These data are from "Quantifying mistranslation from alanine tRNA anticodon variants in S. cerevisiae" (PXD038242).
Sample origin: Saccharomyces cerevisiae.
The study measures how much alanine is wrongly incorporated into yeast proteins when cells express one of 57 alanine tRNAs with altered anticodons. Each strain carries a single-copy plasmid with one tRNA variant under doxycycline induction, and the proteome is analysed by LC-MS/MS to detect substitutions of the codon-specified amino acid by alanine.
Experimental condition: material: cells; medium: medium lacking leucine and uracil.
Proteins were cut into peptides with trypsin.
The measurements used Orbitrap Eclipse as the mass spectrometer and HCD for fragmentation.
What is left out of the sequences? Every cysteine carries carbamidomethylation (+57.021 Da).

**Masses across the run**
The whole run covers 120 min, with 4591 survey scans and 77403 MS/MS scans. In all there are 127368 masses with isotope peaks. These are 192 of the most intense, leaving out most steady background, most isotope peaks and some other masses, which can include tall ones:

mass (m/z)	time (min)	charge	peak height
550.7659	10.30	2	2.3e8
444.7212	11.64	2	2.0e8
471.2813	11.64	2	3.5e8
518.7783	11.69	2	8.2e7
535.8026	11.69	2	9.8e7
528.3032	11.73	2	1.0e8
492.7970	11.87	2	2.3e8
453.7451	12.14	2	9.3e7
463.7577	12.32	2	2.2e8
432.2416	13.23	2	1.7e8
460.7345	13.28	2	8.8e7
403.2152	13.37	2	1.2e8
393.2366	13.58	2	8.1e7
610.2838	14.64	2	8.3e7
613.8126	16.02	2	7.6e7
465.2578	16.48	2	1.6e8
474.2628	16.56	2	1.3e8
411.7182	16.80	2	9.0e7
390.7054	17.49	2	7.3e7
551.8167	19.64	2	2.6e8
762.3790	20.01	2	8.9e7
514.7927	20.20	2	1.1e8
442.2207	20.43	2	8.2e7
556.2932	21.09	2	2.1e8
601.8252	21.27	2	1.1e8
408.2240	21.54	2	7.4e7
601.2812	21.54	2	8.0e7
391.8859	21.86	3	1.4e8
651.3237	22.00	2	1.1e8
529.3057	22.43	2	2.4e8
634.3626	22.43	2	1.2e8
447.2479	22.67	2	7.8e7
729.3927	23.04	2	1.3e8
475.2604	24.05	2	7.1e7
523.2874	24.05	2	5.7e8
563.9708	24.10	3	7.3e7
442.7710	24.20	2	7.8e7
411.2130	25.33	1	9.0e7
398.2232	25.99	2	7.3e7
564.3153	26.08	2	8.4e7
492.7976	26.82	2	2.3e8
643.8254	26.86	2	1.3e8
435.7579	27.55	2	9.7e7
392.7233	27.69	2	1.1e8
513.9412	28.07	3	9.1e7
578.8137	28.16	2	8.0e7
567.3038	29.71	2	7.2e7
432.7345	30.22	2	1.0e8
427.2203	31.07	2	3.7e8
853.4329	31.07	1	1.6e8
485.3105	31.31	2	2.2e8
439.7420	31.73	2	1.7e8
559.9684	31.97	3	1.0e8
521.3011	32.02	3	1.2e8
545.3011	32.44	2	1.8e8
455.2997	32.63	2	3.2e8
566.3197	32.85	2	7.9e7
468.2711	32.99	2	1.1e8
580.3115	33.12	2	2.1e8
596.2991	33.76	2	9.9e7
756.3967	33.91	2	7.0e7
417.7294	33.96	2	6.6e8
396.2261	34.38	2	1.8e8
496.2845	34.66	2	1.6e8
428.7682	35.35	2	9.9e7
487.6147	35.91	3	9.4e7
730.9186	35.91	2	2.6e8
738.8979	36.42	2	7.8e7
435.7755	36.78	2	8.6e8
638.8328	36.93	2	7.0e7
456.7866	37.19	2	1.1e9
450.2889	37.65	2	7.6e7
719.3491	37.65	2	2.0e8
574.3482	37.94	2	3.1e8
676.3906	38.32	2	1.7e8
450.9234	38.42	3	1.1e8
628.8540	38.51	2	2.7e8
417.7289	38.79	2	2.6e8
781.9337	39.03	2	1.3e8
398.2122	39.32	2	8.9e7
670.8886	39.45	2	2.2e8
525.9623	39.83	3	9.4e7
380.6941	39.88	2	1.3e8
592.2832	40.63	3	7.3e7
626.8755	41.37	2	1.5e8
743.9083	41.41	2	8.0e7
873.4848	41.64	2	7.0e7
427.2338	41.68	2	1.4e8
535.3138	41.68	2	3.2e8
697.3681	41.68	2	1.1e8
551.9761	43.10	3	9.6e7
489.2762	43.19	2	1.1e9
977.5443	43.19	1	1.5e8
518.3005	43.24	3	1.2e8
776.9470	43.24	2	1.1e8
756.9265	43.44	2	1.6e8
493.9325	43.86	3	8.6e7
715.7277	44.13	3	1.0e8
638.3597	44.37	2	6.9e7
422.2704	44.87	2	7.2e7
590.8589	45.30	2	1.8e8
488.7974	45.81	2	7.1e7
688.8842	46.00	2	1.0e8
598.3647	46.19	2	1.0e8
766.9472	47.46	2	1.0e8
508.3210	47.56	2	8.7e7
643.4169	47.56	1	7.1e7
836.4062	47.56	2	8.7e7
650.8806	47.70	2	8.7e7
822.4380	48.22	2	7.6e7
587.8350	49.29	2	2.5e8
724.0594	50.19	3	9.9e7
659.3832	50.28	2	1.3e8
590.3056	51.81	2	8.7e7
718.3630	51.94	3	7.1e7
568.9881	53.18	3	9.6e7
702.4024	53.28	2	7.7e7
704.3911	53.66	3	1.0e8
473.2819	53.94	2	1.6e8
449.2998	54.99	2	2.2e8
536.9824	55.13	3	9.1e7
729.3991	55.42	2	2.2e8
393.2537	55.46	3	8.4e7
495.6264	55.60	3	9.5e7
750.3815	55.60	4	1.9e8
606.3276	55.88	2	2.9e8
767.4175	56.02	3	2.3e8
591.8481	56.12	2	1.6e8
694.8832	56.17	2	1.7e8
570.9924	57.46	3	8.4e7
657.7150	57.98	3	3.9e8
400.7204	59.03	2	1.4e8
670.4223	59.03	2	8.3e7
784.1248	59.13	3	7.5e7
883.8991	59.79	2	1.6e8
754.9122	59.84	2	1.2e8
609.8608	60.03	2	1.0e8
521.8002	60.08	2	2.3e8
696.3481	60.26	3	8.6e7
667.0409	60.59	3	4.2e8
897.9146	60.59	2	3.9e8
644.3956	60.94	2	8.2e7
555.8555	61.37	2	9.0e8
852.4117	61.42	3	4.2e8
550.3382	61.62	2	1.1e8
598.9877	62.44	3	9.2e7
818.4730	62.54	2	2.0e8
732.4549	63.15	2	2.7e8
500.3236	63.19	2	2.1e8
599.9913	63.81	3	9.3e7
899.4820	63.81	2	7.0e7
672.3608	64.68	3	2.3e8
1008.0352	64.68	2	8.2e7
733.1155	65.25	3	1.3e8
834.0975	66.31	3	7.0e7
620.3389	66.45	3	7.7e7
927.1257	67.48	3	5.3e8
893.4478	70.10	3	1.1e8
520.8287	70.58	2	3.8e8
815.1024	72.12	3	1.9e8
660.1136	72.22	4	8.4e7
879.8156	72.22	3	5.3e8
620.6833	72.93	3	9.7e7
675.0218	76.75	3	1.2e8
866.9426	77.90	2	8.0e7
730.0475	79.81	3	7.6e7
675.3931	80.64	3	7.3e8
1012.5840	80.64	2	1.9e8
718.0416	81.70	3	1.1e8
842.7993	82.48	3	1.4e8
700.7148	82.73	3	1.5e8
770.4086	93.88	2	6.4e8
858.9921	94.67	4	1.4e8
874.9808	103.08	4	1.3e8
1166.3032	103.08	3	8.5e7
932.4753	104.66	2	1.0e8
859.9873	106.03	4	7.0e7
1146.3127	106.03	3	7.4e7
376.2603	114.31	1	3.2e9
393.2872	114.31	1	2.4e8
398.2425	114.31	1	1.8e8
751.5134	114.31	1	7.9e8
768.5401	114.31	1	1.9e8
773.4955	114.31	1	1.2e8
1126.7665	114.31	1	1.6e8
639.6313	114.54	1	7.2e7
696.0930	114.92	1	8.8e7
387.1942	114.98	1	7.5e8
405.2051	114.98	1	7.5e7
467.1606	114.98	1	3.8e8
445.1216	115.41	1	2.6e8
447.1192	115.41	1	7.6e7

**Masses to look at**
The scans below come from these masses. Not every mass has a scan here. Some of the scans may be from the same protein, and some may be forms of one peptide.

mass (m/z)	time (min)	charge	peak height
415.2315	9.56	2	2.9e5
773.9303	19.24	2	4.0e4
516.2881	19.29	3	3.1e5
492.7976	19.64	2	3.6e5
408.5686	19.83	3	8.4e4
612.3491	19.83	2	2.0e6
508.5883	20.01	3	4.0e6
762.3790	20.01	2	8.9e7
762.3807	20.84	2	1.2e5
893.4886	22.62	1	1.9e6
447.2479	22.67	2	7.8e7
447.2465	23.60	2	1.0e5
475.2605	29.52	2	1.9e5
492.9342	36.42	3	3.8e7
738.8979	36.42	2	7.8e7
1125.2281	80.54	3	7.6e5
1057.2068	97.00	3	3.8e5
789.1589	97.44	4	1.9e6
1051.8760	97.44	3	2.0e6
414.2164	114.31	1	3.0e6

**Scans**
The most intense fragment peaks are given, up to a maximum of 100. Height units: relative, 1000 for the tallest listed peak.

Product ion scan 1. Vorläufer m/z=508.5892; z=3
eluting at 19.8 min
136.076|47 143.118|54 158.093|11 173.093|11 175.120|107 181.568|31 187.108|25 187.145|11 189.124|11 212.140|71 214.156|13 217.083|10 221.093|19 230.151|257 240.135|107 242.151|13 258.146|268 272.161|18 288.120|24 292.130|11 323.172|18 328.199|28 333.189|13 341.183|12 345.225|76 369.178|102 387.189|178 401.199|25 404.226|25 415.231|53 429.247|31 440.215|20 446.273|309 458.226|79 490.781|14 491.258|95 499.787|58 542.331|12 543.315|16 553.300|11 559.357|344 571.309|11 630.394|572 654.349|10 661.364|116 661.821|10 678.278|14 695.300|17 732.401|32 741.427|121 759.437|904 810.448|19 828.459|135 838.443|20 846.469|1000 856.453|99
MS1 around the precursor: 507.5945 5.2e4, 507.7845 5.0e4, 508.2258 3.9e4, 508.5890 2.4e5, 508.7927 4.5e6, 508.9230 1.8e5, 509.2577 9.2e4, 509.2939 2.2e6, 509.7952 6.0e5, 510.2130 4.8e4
Fragment matches:
175.12 → y1 +R
333.19 → y3 +SA
404.23 → y4 +A
491.26 → y5 +S
661.36 → y6 +K[+42.0106]
732.40 → y7 +A
415.23 → y8^2+ +P
221.09 → b2 +YG
292.13 → b3 +A
695.30 → b7
158.09 → y1-NH3
678.28 → b7-NH3
136.08 → immonium Y
143.12 → immonium K(ac)
Putative IDs:
- YGATSTNPAK[+42.0106]SASAR (high, 90%)

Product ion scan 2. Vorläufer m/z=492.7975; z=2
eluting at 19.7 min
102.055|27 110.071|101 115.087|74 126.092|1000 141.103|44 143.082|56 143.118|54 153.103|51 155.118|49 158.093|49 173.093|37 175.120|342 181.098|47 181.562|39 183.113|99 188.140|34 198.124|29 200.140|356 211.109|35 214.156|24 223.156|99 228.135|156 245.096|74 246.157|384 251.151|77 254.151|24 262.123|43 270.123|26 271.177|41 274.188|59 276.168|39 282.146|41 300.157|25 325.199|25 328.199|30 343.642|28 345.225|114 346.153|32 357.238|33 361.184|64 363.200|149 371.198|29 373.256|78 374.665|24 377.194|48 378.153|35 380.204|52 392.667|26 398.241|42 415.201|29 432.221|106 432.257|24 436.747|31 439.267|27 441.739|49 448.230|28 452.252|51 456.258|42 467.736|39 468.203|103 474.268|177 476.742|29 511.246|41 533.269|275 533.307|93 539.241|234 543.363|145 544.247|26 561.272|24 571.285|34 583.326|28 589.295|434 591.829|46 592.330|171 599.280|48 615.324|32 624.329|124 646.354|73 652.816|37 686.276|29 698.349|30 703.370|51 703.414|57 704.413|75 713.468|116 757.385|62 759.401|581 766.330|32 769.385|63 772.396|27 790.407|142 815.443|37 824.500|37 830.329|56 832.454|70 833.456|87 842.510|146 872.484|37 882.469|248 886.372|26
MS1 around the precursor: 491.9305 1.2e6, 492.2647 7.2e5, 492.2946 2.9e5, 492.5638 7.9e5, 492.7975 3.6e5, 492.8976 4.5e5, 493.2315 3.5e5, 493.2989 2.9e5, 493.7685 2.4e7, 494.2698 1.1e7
Fragment matches:
175.12 → y1 +R
274.19 → y2 +V
373.26 → y3 +V
543.36 → y4 +K[+42.0106]
713.47 → y5 +K[+42.0106]
357.24 → y5^2+
842.51 → y6 +E
143.08 → b2 +AA
158.09 → y1-NH3
824.50 → y6-H2O
115.09 → a2
102.06 → immonium E
126.09 → immonium K(ac)-NH3
143.12 → immonium K(ac)
Putative IDs:
- AAEK[+42.0106]K[+42.0106]VVR (low, 40%)
- other (low, 60%)

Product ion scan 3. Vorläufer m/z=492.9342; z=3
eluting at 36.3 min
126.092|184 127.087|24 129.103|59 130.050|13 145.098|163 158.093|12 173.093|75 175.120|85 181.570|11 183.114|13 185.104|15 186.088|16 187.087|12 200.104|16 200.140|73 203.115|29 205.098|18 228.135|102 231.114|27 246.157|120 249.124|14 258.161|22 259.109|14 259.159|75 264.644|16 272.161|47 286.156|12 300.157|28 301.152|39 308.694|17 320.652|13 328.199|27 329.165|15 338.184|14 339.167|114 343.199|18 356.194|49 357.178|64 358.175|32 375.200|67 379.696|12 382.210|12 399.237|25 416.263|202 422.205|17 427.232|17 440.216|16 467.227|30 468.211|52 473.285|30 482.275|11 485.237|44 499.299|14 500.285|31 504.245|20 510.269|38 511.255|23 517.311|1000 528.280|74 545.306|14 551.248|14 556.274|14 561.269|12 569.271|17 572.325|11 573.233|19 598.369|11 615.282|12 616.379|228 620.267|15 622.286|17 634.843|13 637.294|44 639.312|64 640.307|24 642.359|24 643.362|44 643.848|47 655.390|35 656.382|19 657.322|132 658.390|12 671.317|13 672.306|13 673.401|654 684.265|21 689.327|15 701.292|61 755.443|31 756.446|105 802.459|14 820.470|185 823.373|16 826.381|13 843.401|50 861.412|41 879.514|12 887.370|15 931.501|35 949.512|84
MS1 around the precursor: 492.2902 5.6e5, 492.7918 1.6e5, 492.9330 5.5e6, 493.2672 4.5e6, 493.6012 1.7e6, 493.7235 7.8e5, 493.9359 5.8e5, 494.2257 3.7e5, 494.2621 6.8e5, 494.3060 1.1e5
Fragment matches:
175.12 → y1 +R
246.16 → y2 +A
416.26 → y3 +K[+42.0106]
517.31 → y4 +T
259.16 → y4^2+
616.38 → y5 +V
308.69 → y5^2+
673.40 → y6 +G
820.47 → y7 +F
949.51 → y8 +E
173.09 → b2 +TA
301.15 → b3 +Q
358.18 → b4 +G
528.28 → b5 +K[+42.0106]
264.64 → b5^2+
657.32 → b6 +E
329.17 → b6^2+
861.41 → b8 +FG
158.09 → y1-NH3
399.24 → y3-NH3
499.30 → y4-H2O
500.29 → y4-NH3
598.37 → y5-H2O
655.39 → y6-H2O
328.20 → y6-H2O^2+
802.46 → y7-H2O
931.50 → y8-H2O
643.85 → y11-H2O^2+
510.27 → b5-H2O
511.26 → b5-NH3
639.31 → b6-H2O
320.65 → b6-NH3^2+
843.40 → b8-H2O
422.21 → b8-H2O^2+
145.10 → a2
186.09 → internal QG
200.10 → internal AQ
200.14 → internal GK[+42.0106]-CO
205.10 → internal FG
228.14 → internal GK[+42.0106]
272.16 → internal TK[+42.0106]
300.16 → internal K[+42.0106]E
339.17 → internal GK[+42.0106]E-H2O
343.20 → internal TK[+42.0106]A
356.19 → internal QGK[+42.0106]
357.18 → internal GK[+42.0106]E
427.23 → internal AQGK[+42.0106]
485.24 → internal QGK[+42.0106]E
504.25 → internal GK[+42.0106]EF
126.09 → immonium K(ac)-NH3
Putative IDs:
- TAQGK[+42.0106]EFGVTK[+42.0106]AR (high, 90%)

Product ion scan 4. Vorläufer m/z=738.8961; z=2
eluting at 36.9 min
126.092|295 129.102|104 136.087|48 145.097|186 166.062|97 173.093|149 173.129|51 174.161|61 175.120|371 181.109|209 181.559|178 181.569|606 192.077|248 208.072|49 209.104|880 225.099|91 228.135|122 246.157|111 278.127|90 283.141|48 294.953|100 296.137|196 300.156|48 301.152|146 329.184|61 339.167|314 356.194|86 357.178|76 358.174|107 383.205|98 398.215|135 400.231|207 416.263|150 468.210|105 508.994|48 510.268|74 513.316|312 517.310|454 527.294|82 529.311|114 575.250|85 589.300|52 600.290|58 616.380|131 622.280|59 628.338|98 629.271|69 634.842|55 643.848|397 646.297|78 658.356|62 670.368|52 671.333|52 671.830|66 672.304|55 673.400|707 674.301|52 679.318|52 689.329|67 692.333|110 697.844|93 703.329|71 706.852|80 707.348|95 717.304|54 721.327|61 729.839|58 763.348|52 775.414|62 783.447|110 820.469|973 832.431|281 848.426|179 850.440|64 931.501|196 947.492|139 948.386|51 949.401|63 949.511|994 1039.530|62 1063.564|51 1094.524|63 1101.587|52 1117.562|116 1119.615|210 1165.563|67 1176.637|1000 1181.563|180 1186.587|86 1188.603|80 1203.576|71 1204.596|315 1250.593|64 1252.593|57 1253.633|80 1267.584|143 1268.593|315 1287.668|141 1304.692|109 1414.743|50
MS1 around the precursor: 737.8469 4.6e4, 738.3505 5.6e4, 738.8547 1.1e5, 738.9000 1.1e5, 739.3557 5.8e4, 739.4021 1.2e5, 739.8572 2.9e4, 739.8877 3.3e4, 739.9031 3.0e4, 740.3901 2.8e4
The same neutral mass as scan 3, at another charge. Shared peaks include that scan's y1, y2, y3, y4, y5, y6, y7 and y8.
Fragment matches:
175.12 → y1 +R
246.16 → y2 +A
416.26 → y3 +K[+42.0106]
517.31 → y4 +T
616.38 → y5 +V
673.40 → y6 +G
820.47 → y7 +F
949.51 → y8 +E
1119.62 → y9 +K[+42.0106]
1176.64 → y10 +G
1304.69 → y11 +Q
173.09 → b2 +TA
301.15 → b3 +Q
358.17 → b4 +G
931.50 → y8-H2O
1287.67 → y11-NH3
643.85 → y11-H2O^2+
283.14 → b3-H2O
510.27 → b5-H2O
145.10 → a2
228.14 → internal GK[+42.0106]
300.16 → internal K[+42.0106]E
339.17 → internal GK[+42.0106]E-H2O
356.19 → internal QGK[+42.0106]
357.18 → internal GK[+42.0106]E
126.09 → immonium K(ac)-NH3
Putative IDs:
- TAQGK[+42.0106]EFGVTK[+42.0106]AR (high, 90%)

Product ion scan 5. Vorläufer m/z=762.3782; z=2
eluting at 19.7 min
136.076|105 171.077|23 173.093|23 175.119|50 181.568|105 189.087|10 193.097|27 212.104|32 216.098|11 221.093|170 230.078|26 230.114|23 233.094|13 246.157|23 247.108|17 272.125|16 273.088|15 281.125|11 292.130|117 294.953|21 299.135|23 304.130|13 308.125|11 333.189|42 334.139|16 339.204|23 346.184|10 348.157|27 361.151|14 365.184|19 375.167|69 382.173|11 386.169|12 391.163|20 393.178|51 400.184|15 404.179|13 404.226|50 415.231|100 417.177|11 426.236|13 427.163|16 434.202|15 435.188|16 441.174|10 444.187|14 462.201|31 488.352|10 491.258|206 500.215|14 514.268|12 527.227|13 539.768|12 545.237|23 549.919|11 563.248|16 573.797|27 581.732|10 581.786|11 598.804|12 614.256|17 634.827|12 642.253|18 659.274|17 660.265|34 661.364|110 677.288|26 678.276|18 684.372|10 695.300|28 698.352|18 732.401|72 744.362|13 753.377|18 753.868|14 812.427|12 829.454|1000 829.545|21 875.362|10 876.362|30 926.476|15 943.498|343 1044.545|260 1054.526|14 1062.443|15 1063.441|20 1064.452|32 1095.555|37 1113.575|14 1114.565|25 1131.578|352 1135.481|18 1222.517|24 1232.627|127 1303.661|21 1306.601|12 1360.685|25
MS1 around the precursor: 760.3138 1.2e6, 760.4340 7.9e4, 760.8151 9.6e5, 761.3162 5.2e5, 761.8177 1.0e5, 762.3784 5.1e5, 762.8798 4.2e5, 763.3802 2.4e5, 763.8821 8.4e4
Same neutral mass as scan 1, in a different charge state and at about the same time. Shared peaks include scan 1's b7, y1, y3, y4, y5, y6, y7 and y8^2+.
Fragment matches:
175.12 → y1 +R
246.16 → y2 +A
333.19 → y3 +S
404.23 → y4 +A
491.26 → y5 +S
661.36 → y6 +K[+42.0106]
732.40 → y7 +A
829.45 → y8 +P
415.23 → y8^2+
943.50 → y9 +N
1044.55 → y10 +T
1131.58 → y11 +S
1232.63 → y12 +T
1303.66 → y13 +A
1360.69 → y14 +G
221.09 → b2 +YG
292.13 → b3 +A
393.18 → b4 +T
695.30 → b7 +STN
812.43 → y8-NH3
926.48 → y9-NH3
514.27 → y10-NH3^2+
1113.58 → y11-H2O
375.17 → b4-H2O
462.20 → b5-H2O
563.25 → b6-H2O
677.29 → b7-H2O
678.28 → b7-NH3
193.10 → a2
365.18 → a4
753.38 → parent-H2O^2+
753.87 → parent-NH3^2+
171.08 → internal TS-H2O
173.09 → internal AT
189.09 → internal TS
212.10 → internal NP
216.10 → internal TN
230.11 → internal GAT
339.20 → internal PAK[+42.0106]
400.18 → internal STNP
404.18 → internal TSTN
426.24 → internal PAK[+42.0106]S
136.08 → immonium Y
Putative IDs:
- YGATSTNPAK[+42.0106]SASAR (very high, 99%)

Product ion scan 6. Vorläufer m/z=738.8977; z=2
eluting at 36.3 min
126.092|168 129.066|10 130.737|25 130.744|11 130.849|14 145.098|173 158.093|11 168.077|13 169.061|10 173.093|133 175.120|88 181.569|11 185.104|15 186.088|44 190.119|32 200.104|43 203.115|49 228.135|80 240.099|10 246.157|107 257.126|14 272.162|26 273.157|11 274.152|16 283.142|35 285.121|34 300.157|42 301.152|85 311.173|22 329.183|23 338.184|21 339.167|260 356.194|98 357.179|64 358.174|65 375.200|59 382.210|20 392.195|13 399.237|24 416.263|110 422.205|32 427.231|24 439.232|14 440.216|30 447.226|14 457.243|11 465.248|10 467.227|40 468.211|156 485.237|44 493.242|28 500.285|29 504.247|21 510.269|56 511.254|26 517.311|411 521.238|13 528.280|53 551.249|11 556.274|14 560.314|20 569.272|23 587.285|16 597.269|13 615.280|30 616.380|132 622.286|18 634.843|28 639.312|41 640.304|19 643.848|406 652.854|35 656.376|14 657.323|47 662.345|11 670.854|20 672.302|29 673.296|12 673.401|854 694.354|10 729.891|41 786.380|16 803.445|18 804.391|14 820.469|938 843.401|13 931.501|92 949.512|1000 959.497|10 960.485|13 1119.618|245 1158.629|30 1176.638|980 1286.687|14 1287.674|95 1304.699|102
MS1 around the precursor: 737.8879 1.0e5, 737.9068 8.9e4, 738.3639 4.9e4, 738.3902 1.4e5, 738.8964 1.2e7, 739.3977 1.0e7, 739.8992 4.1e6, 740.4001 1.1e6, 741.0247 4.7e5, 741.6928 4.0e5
Same neutral mass as scan 3, at another charge and at about the same time. Shared peaks include scan 3's y1, y2, y3, y4, y5, y6, y7 and y8.
Fragment matches:
175.12 → y1 +R
246.16 → y2 +A
416.26 → y3 +K[+42.0106]
517.31 → y4 +T
616.38 → y5 +V
673.40 → y6 +G
820.47 → y7 +F
949.51 → y8 +E
1119.62 → y9 +K[+42.0106]
560.31 → y9^2+
1176.64 → y10 +G
1304.70 → y11 +Q
652.85 → y11^2+
173.09 → b2 +TA
301.15 → b3 +Q
358.17 → b4 +G
528.28 → b5 +K[+42.0106]
657.32 → b6 +E
804.39 → b7 +F
960.49 → b9 +GV
158.09 → y1-NH3
399.24 → y3-NH3
500.29 → y4-NH3
656.38 → y6-NH3
803.45 → y7-NH3
931.50 → y8-H2O
1158.63 → y10-H2O
1286.69 → y11-H2O
1287.67 → y11-NH3
643.85 → y11-H2O^2+
283.14 → b3-H2O
510.27 → b5-H2O
511.25 → b5-NH3
639.31 → b6-H2O
786.38 → b7-H2O
843.40 → b8-H2O
422.21 → b8-H2O^2+
145.10 → a2
273.16 → a3
729.89 → parent-H2O^2+
186.09 → internal QG
200.10 → internal AQ
228.14 → internal GK[+42.0106]
257.13 → internal AQG
272.16 → internal TK[+42.0106]
300.16 → internal K[+42.0106]E
339.17 → internal GK[+42.0106]E-H2O
356.19 → internal QGK[+42.0106]
357.18 → internal GK[+42.0106]E
427.23 → internal AQGK[+42.0106]
447.23 → internal K[+42.0106]EF
485.24 → internal QGK[+42.0106]E
504.25 → internal GK[+42.0106]EF
126.09 → immonium K(ac)-NH3
Putative IDs:
- TAQGK[+42.0106]EFGVTK[+42.0106]AR (high, 90%)

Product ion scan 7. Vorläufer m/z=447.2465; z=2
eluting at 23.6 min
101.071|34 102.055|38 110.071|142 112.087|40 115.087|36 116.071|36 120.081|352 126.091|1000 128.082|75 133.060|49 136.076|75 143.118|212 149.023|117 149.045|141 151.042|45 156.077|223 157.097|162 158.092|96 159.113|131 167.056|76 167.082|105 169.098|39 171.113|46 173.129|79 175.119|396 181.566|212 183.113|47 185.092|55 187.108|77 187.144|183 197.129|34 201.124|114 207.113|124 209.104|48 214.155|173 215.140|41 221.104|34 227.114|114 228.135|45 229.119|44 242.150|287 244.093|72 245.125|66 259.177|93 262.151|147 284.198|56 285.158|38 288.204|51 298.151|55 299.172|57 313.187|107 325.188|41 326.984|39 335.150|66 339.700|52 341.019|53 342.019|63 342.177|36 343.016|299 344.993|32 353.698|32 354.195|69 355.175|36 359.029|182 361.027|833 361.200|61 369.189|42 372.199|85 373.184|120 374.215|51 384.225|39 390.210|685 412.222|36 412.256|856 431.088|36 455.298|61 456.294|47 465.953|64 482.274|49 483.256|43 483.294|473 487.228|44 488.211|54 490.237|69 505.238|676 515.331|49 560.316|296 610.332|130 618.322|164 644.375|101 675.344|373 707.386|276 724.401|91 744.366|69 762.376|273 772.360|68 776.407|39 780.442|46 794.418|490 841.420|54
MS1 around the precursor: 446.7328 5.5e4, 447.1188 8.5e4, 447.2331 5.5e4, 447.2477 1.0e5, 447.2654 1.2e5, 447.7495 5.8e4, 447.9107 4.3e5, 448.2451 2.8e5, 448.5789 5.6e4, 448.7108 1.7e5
Fragment matches:
175.12 → y1 +R
390.21 → y3 +NT
560.32 → y4 +K[+42.0106]
707.39 → y5 +F
354.20 → y5^2+
794.42 → y6 +S
187.11 → b2 +VS
618.32 → b5 +FK[+42.0106]N
158.09 → y1-NH3
372.20 → y3-H2O
373.18 → y3-NH3
776.41 → y6-H2O
169.10 → b2-H2O
159.11 → a2
112.09 → immonium R-NH3
120.08 → immonium F
126.09 → immonium K(ac)-NH3
143.12 → immonium K(ac)
Putative IDs:
- VSFK[+42.0106]NTR (very high, 99%)

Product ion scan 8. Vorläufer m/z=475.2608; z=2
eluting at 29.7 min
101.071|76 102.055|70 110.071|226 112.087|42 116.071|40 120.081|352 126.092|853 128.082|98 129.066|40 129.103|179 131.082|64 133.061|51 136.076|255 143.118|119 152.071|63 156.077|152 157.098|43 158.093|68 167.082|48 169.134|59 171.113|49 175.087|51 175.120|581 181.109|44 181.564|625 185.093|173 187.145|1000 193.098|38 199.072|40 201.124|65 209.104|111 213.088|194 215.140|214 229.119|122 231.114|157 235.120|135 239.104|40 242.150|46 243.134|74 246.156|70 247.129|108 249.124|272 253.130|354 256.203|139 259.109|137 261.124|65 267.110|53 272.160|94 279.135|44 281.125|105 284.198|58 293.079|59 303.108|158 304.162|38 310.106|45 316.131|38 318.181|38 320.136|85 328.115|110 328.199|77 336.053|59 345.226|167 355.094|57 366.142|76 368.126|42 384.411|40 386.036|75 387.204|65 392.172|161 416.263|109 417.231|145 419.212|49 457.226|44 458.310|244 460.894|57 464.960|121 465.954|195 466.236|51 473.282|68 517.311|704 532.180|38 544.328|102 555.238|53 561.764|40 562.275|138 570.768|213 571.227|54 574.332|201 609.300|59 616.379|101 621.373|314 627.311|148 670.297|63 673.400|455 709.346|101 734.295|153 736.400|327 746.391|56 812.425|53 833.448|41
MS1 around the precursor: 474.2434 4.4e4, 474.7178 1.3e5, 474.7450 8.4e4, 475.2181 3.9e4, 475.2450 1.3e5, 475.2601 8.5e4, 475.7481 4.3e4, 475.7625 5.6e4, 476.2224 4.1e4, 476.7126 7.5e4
Against scan 4, the neutral mass is about 527.27 Da lighter. Shared peaks include that scan's y1, y2, y3, y4, y5 and y6.
Fragment matches:
175.12 → y1 +R
246.16 → y2 +A
416.26 → y3 +K[+42.0106]
517.31 → y4 +T
616.38 → y5 +V
673.40 → y6 +G
158.09 → y1-NH3
328.20 → y6-H2O^2+
259.11 → b2-H2O
316.13 → b3-H2O
102.06 → a1
249.12 → a2
112.09 → immonium R-NH3
120.08 → immonium F
126.09 → immonium K(ac)-NH3
143.12 → immonium K(ac)
Putative IDs:
- EFGVTK[+42.0106]AR (high, 95%)

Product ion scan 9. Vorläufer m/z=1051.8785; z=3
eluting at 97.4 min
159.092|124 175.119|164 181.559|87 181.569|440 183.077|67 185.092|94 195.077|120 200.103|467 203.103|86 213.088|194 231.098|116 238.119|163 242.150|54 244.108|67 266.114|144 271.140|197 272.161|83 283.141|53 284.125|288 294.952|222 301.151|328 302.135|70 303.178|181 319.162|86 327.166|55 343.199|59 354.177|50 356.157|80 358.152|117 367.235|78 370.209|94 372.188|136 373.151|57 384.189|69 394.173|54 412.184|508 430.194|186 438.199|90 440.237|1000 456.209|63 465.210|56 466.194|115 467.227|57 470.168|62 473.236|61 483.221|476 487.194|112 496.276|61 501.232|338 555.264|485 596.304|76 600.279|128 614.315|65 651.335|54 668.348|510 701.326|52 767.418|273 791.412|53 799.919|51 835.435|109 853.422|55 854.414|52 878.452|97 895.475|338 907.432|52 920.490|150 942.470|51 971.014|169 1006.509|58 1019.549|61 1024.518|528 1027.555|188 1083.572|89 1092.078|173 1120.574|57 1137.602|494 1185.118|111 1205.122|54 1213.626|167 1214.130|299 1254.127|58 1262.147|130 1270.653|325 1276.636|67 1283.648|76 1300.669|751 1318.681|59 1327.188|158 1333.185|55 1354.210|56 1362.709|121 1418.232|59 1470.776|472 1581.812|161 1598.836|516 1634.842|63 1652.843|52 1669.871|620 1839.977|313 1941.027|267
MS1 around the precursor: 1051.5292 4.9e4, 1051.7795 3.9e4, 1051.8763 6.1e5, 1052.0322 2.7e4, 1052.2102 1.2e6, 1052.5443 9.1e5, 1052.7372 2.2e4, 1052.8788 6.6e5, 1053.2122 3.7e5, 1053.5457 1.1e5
Fragment matches:
175.12 → y1 +R
303.18 → y2 +Q
440.24 → y3 +H
555.26 → y4 +D
668.35 → y5 +L
767.42 → y6 +V
895.48 → y7 +Q
1024.52 → y8 +E
1137.60 → y9 +L
1300.67 → y10 +Y
1470.78 → y11 +K[+42.0106]
1598.84 → y12 +Q
799.92 → y12^2+
1669.87 → y13 +A
835.44 → y13^2+
1839.98 → y14 +K[+42.0106]
920.49 → y14^2+
1941.03 → y15 +T
971.01 → y15^2+
1027.56 → y16^2+ +L
1092.08 → y17^2+ +E
1185.12 → y18^2+ +W
1213.63 → y19^2+ +G
1270.65 → y20^2+ +N
1327.19 → y21^2+ +I
1362.71 → y22^2+ +A
231.10 → b2 +ET
302.14 → b3 +A
430.19 → b4 +Q
501.23 → b5 +A
614.32 → b6 +I
878.45 → y7-NH3
1006.51 → y8-H2O
1120.57 → y9-NH3
1283.65 → y10-NH3
1581.81 → y12-NH3
791.41 → y12-NH3^2+
1652.84 → y13-NH3
1083.57 → y17-NH3^2+
1205.12 → y19-NH3^2+
1262.15 → y20-NH3^2+
1318.68 → y21-NH3^2+
1354.21 → y22-NH3^2+
1418.23 → y23-NH3^2+
213.09 → b2-H2O
284.13 → b3-H2O
412.18 → b4-H2O
483.22 → b5-H2O
596.30 → b6-H2O
203.10 → a2
473.24 → a5
200.10 → internal AQ
242.15 → internal K[+42.0106]A
244.11 → internal GW
271.14 → internal AQA
272.16 → internal TK[+42.0106]
283.14 → internal TAQ-H2O
301.15 → internal TAQ
343.20 → internal TK[+42.0106]A
358.15 → internal NGW
370.21 → internal K[+42.0106]AQ
372.19 → internal TAQA
373.15 → internal GWE
487.19 → internal NGWE
159.09 → immonium W
1214.13 → y19^2+ M+1
Putative IDs:
- ETAQAINGWELTK[+42.0106]AQK[+42.0106]YLEQVLDHQR (high, 90%)

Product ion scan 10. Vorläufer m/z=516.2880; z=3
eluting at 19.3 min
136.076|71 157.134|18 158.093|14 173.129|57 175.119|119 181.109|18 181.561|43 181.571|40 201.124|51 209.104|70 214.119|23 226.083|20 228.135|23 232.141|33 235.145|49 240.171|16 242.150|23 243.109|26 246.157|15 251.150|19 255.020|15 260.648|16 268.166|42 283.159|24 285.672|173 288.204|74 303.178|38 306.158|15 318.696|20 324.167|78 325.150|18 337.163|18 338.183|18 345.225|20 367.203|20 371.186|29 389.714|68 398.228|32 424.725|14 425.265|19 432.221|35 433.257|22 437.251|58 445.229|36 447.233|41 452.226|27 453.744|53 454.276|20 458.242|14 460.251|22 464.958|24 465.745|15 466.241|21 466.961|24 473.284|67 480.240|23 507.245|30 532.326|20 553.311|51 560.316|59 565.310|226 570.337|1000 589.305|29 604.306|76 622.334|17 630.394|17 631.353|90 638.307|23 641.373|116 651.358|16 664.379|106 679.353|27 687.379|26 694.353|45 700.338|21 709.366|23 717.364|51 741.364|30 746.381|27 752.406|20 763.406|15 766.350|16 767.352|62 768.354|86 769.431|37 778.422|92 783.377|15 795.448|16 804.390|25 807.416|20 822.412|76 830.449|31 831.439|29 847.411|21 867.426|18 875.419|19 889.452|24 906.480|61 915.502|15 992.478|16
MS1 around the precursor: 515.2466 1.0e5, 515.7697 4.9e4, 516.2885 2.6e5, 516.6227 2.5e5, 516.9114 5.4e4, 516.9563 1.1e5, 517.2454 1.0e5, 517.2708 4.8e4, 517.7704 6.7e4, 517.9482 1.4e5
Fragment matches:
175.12 → y1 +R
303.18 → y2 +Q
473.28 → y3 +K[+42.0106]
570.34 → y4 +P
285.67 → y4^2+
641.37 → y5 +A
769.43 → y6 +Q
324.17 → b3 +VSH
437.25 → b4 +I
565.31 → b5 +Q
283.16 → b5^2+
664.38 → b6 +V
778.42 → b7 +N
389.71 → b7^2+
906.48 → b8 +Q
453.74 → b8^2+
158.09 → y1-NH3
553.31 → y4-NH3
752.41 → y6-NH3
306.16 → b3-H2O
889.45 → b8-NH3
445.23 → b8-NH3^2+
214.12 → internal VN
228.14 → internal QV
240.17 → internal PK[+42.0106]-CO
242.15 → internal IQ
243.11 → internal NQ
251.15 → internal HI
268.17 → internal PK[+42.0106]
338.18 → internal SHI
466.24 → internal SHIQ
Putative IDs:
- VSHIQVNQAPK[+42.0106]QR (very high, 99%)

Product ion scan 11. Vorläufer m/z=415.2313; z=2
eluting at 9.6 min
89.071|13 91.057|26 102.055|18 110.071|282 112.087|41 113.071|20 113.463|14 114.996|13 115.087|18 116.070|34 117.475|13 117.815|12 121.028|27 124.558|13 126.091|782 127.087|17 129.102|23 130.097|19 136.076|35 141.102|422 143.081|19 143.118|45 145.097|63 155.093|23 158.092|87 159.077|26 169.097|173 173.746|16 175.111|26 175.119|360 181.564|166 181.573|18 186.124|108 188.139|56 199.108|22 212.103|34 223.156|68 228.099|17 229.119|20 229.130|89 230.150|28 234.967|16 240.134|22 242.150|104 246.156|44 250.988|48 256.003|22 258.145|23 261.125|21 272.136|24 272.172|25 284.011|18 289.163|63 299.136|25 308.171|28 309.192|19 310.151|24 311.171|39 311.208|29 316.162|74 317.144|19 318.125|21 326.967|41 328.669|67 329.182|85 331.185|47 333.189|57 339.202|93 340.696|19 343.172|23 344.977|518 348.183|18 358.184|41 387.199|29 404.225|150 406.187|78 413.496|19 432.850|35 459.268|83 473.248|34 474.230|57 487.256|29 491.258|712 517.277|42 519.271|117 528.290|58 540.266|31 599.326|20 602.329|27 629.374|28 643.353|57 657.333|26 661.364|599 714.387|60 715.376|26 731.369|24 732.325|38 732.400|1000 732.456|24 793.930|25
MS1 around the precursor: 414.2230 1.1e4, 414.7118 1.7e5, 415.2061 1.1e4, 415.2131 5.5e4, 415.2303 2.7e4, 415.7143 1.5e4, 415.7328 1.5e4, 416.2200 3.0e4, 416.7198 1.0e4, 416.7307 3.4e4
Relative to scan 5, this peptide measures about 694.29 Da lighter. The peaks in common include scan 5's y1, y2, y3, y4, y5, y6 and y7.
Fragment matches:
175.12 → y1 +R
246.16 → y2 +A
333.19 → y3 +S
404.23 → y4 +A
491.26 → y5 +S
661.36 → y6 +K[+42.0106]
331.19 → y6^2+
732.40 → y7 +A
169.10 → b2 +PA
339.20 → b3 +K[+42.0106]
158.09 → y1-NH3
229.13 → y2-NH3
316.16 → y3-NH3
387.20 → y4-NH3
473.25 → y5-H2O
474.23 → y5-NH3
643.35 → y6-H2O
714.39 → y7-H2O
715.38 → y7-NH3
240.13 → b5-H2O^2+
141.10 → a2
311.21 → a3
159.08 → internal SA
230.15 → internal K[+42.0106]S-CO
242.15 → internal AK[+42.0106]
258.15 → internal K[+42.0106]S
311.17 → internal AK[+42.0106]S-H2O
317.14 → internal SASA
329.18 → internal AK[+42.0106]S
112.09 → immonium R-NH3
126.09 → immonium K(ac)-NH3
143.12 → immonium K(ac)
Putative IDs:
- PAK[+42.0106]SASAR (very high, 99%)

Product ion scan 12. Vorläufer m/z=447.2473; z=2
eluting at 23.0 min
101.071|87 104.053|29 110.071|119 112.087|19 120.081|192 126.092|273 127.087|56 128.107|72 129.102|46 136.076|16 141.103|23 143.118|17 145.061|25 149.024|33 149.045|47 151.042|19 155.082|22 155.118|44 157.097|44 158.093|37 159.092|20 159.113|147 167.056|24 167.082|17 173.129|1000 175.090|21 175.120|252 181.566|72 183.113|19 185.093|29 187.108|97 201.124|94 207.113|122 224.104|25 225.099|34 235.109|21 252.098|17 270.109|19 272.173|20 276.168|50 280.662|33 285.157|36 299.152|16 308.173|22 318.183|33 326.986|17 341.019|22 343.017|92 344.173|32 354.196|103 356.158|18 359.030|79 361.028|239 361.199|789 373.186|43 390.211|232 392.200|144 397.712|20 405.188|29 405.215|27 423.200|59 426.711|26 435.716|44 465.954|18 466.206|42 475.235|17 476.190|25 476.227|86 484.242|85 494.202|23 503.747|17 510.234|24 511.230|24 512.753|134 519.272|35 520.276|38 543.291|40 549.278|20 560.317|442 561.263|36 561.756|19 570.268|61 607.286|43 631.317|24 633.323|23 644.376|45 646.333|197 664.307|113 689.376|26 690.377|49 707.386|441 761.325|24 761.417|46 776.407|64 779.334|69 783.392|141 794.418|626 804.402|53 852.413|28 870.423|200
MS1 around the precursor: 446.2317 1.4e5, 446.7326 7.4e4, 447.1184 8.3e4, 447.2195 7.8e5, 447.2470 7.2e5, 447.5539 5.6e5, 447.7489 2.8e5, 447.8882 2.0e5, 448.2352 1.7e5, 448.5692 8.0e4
Same precursor as scan 7. Shared peaks include scan 7's b2, y1, y3, y4, y5, y5^2+ and y6.
Fragment matches:
175.12 → y1 +R
276.17 → y2 +T
390.21 → y3 +N
560.32 → y4 +K[+42.0106]
280.66 → y4^2+
707.39 → y5 +F
354.20 → y5^2+
794.42 → y6 +S
397.71 → y6^2+
187.11 → b2 +VS
158.09 → y1-NH3
373.19 → y3-NH3
543.29 → y4-NH3
689.38 → y5-H2O
776.41 → y6-H2O
159.11 → a2
405.22 → internal SFK[+42.0106]
112.09 → immonium R-NH3
120.08 → immonium F
126.09 → immonium K(ac)-NH3
143.12 → immonium K(ac)
Putative IDs:
- VSFK[+42.0106]NTR (very high, 99%)

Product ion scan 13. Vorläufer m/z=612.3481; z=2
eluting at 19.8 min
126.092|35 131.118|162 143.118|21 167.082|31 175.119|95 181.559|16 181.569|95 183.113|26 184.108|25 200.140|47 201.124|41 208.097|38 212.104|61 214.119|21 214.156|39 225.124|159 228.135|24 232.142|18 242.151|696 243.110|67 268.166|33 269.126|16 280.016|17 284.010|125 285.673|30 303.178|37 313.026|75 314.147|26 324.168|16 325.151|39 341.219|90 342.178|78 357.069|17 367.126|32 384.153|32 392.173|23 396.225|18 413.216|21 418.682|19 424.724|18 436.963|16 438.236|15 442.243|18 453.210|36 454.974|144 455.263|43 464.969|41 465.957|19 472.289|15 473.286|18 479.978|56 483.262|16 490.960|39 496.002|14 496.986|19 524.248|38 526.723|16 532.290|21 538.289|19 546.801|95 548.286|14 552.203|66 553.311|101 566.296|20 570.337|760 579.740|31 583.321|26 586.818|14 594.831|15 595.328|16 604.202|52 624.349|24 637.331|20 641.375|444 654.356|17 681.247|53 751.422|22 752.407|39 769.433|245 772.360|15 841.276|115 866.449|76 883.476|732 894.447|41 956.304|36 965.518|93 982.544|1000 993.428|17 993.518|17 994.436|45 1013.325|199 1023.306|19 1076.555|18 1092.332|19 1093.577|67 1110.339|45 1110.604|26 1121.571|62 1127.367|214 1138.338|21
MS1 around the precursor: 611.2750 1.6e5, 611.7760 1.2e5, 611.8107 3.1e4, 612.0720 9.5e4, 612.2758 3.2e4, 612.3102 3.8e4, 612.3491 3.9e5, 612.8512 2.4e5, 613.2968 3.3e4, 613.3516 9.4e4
Compared with scan 10, this peptide measures about 323.16 Da lighter. Shared peaks include that scan's y1, y2, y3, y4, y5 and y6. Moved by the same mass: that scan's b5 to 242.15 (b2 here), b6 to 341.22 (b3 here), b7 to 455.26 (b4 here), b8 to 583.32 (b5 here).
Fragment matches:
175.12 → y1 +R
303.18 → y2 +Q
473.29 → y3 +K[+42.0106]
570.34 → y4 +P
641.38 → y5 +A
769.43 → y6 +Q
883.48 → y7 +N
442.24 → y7^2+
982.54 → y8 +V
1110.60 → y9 +Q
242.15 → b2 +IQ
341.22 → b3 +V
455.26 → b4 +N
583.32 → b5 +Q
654.36 → b6 +A
553.31 → y4-NH3
624.35 → y5-NH3
752.41 → y6-NH3
866.45 → y7-NH3
965.52 → y8-NH3
483.26 → y8-NH3^2+
1093.58 → y9-NH3
225.12 → b2-NH3
438.24 → b4-NH3
566.30 → b5-NH3
637.33 → b6-NH3
214.16 → a2
200.14 → internal QV-CO
214.12 → internal VN
228.14 → internal QV
243.11 → internal NQ
268.17 → internal PK[+42.0106]
314.15 → internal NQA
342.18 → internal QVN
396.23 → internal PK[+42.0106]Q
413.22 → internal VNQA
126.09 → immonium K(ac)-NH3
143.12 → immonium K(ac)
Putative IDs:
- IQVNQAPK[+42.0106]QR (very high, 99%)

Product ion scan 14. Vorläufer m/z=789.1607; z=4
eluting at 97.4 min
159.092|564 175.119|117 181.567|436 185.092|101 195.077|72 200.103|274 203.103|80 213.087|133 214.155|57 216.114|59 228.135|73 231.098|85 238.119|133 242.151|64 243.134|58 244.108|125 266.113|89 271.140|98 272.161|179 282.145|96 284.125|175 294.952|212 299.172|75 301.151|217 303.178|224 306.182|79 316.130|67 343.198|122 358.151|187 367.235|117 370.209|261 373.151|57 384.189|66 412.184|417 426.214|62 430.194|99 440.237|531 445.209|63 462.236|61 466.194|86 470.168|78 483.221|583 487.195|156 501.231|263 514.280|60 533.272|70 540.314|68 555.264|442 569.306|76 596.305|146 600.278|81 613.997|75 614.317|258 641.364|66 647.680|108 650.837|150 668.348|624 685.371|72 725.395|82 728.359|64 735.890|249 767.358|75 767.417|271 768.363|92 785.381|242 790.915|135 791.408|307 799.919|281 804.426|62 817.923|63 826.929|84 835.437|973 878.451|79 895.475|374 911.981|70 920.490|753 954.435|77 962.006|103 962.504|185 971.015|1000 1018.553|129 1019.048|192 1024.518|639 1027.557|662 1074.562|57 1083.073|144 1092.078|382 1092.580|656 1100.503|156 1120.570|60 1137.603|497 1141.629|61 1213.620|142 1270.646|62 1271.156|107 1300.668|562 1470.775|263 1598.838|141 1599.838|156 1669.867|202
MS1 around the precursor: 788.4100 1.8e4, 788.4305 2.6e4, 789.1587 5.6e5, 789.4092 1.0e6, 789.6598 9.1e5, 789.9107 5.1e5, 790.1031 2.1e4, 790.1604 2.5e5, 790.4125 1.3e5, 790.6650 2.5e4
Same neutral mass as scan 9, at another charge and at about the same time. Shared peaks include that scan's y13, y13^2+, y14^2+, y15^2+, y16^2+, y17^2+, y19^2+ and y20^2+.
Fragment matches:
175.12 → y1 +R
303.18 → y2 +Q
440.24 → y3 +H
555.26 → y4 +D
668.35 → y5 +L
767.42 → y6 +V
895.48 → y7 +Q
1024.52 → y8 +E
1137.60 → y9 +L
569.31 → y9^2+
1300.67 → y10 +Y
650.84 → y10^2+
1470.78 → y11 +K[+42.0106]
735.89 → y11^2+
1598.84 → y12 +Q
799.92 → y12^2+
1669.87 → y13 +A
835.44 → y13^2+
920.49 → y14^2+ +K[+42.0106]
614.00 → y14^3+
971.02 → y15^2+ +T
647.68 → y15^3+
1027.56 → y16^2+ +L
685.37 → y16^3+
1092.08 → y17^2+ +E
1213.62 → y19^2+ +GW
1270.65 → y20^2+ +N
231.10 → b2 +ET
430.19 → b4 +AQ
501.23 → b5 +A
614.32 → b6 +I
728.36 → b7 +N
785.38 → b8 +G
1100.50 → b10 +WE
878.45 → y7-NH3
1120.57 → y9-NH3
790.92 → y12-H2O^2+
791.41 → y12-NH3^2+
826.93 → y13-NH3^2+
911.98 → y14-NH3^2+
962.01 → y15-H2O^2+
962.50 → y15-NH3^2+
1018.55 → y16-H2O^2+
1019.05 → y16-NH3^2+
1083.07 → y17-H2O^2+
213.09 → b2-H2O
284.13 → b3-H2O
412.18 → b4-H2O
483.22 → b5-H2O
596.31 → b6-H2O
954.44 → b9-NH3
203.10 → a2
200.10 → internal AQ
214.16 → internal K[+42.0106]A-CO
216.11 → internal GW-CO
228.14 → internal IN
242.15 → internal K[+42.0106]A
243.13 → internal EL
244.11 → internal GW
271.14 → internal AQA
272.16 → internal TK[+42.0106]
299.17 → internal QK[+42.0106]
301.15 → internal TAQ
316.13 → internal WE
343.20 → internal TK[+42.0106]A
358.15 → internal NGW
370.21 → internal K[+42.0106]AQ
373.15 → internal GWE
462.24 → internal QK[+42.0106]Y
487.20 → internal NGWE
533.27 → internal AQK[+42.0106]Y
540.31 → internal K[+42.0106]AQK[+42.0106]
159.09 → immonium W
1092.58 → y17^2+ M+1
1271.16 → y20^2+ M+1
1599.84 → y12 M+1
Putative IDs:
- ETAQAINGWELTK[+42.0106]AQK[+42.0106]YLEQVLDHQR (high, 90%)

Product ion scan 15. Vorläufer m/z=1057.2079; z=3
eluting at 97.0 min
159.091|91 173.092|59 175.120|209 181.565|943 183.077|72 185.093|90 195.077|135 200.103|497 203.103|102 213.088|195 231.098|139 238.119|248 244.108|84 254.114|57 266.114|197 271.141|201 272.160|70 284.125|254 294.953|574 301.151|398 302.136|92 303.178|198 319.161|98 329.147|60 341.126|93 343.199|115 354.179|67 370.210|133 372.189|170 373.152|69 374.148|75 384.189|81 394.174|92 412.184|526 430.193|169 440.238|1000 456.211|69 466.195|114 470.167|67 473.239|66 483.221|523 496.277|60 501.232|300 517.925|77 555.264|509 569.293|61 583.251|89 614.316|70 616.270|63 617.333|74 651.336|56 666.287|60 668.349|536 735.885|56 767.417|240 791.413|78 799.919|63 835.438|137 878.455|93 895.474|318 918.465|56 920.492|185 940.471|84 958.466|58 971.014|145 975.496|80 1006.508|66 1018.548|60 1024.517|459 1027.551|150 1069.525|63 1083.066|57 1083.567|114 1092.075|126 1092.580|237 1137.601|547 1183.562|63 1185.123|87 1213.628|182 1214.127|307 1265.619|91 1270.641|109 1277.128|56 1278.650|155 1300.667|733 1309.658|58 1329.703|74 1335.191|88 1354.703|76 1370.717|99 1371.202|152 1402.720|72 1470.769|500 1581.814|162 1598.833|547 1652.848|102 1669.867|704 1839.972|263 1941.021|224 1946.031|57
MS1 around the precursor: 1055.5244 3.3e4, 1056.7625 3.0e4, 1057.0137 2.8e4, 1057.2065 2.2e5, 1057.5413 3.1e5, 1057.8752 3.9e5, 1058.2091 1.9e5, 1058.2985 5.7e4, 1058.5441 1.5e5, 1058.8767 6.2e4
Compared with scan 14, this peptide measures about 15.99 Da heavier. Recurring here: scan 14's y3, y4, y5, y6, y7, y8, y9 and y10. Moved by the same mass, divided by the ion's charge: that scan's y20^2+ to 1278.65.
Fragment matches:
175.12 → y1 +R
303.18 → y2 +Q
440.24 → y3 +H
555.26 → y4 +D
668.35 → y5 +L
767.42 → y6 +V
895.47 → y7 +Q
1024.52 → y8 +E
1137.60 → y9 +L
1300.67 → y10 +Y
1278.65 → y20^2+
1335.19 → y21^2+ +I
1370.72 → y22^2+ +A
231.10 → b2 +ET
302.14 → b3 +A
430.19 → b4 +Q
501.23 → b5 +A
614.32 → b6 +I
878.46 → y7-NH3
1006.51 → y8-H2O
213.09 → b2-H2O
284.13 → b3-H2O
412.18 → b4-H2O
483.22 → b5-H2O
203.10 → a2
473.24 → a5
173.09 → internal TA
200.10 → internal AQ
244.11 → internal GW
271.14 → internal AQA
301.15 → internal TAQ
372.19 → internal TAQA
373.15 → internal GWE
159.09 → immonium W
Putative IDs:
- ETAQAINGWELTKAQK[+100.0160]YLEQVLDHQR (moderate, 65%)
- ETAQAINGWELTK[+100.0160]AQKYLEQVLDHQR (very low, 20%)
- other (very low, 15%)
Same sequence; the site is what is uncertain.

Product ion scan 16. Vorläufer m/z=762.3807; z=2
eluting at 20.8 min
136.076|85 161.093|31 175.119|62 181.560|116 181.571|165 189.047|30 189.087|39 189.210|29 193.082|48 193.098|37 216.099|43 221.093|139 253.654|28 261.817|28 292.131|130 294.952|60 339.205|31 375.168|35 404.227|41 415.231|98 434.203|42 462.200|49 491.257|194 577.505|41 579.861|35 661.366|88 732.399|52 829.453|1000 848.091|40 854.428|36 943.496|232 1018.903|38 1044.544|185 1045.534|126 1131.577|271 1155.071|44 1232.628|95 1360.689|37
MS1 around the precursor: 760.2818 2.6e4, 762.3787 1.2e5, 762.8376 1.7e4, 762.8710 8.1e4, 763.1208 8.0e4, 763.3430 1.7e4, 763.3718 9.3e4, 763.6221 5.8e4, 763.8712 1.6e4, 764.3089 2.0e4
The same neutral mass as scan 1, at another charge. Recurring here: that scan's b2, b3, y1, y4, y5, y6, y7 and y8^2+.
Fragment matches:
175.12 → y1 +R
404.23 → y4 +ASA
491.26 → y5 +S
661.37 → y6 +K[+42.0106]
732.40 → y7 +A
829.45 → y8 +P
415.23 → y8^2+
943.50 → y9 +N
1044.54 → y10 +T
1131.58 → y11 +S
1232.63 → y12 +T
1360.69 → y14 +GA
221.09 → b2 +YG
292.13 → b3 +A
375.17 → b4-H2O
462.20 → b5-H2O
193.10 → a2
161.09 → internal TS-CO
189.09 → internal TS
216.10 → internal TN
339.21 → internal PAK[+42.0106]
136.08 → immonium Y
Putative IDs:
- YGATSTNPAK[+42.0106]SASAR (very high, 99%)

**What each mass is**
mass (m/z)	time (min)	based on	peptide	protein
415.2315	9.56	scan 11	PAK[+42.0106]SASAR	RPL17A (or a close relative)
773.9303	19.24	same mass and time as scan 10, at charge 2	VSHIQVNQAPK[+42.0106]QR	RPL17A (or a close relative)
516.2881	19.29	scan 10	VSHIQVNQAPK[+42.0106]QR	RPL17A (or a close relative)
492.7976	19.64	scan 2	AAEK[+42.0106]K[+42.0106]VVR (only a guess)	RPL17A (or a close relative), if the peptide is right
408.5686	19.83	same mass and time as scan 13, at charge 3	IQVNQAPK[+42.0106]QR	RPL17A (or a close relative)
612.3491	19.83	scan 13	IQVNQAPK[+42.0106]QR	RPL17A (or a close relative)
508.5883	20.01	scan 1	YGATSTNPAK[+42.0106]SASAR	RPL17A (or a close relative)
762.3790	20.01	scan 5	YGATSTNPAK[+42.0106]SASAR	RPL17A (or a close relative)
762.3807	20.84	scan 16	YGATSTNPAK[+42.0106]SASAR	RPL17A (or a close relative)
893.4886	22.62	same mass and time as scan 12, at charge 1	VSFK[+42.0106]NTR	RPL17A (or a close relative)
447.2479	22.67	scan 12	VSFK[+42.0106]NTR	RPL17A (or a close relative)
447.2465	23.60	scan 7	VSFK[+42.0106]NTR	RPL17A (or a close relative)
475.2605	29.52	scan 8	EFGVTK[+42.0106]AR	RPL17A (or a close relative)
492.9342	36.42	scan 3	TAQGK[+42.0106]EFGVTK[+42.0106]AR	RPL17A (or a close relative)
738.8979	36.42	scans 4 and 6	TAQGK[+42.0106]EFGVTK[+42.0106]AR	RPL17A (or a close relative)
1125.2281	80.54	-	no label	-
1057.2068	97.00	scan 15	ETAQAINGWELTKAQK[+100.0160]YLEQVLDHQR (site uncertain)	RPL17A
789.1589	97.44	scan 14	ETAQAINGWELTK[+42.0106]AQK[+42.0106]YLEQVLDHQR	RPL17A
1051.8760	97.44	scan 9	ETAQAINGWELTK[+42.0106]AQK[+42.0106]YLEQVLDHQR	RPL17A
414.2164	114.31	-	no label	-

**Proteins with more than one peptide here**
- Scans 1, 3, 4, 5, 6, 7, 8, 9, 10, 11, 12, 13, 14, 15 and 16: 8 peptides of Large ribosomal subunit protein uL22A (RPL17A, P05740). These scans cover residues 4-18, 24-56, 70-82 and 114-126 of its 184 residues. 7 of the peptides could also come from a close relative. Scan 2 may belong here too.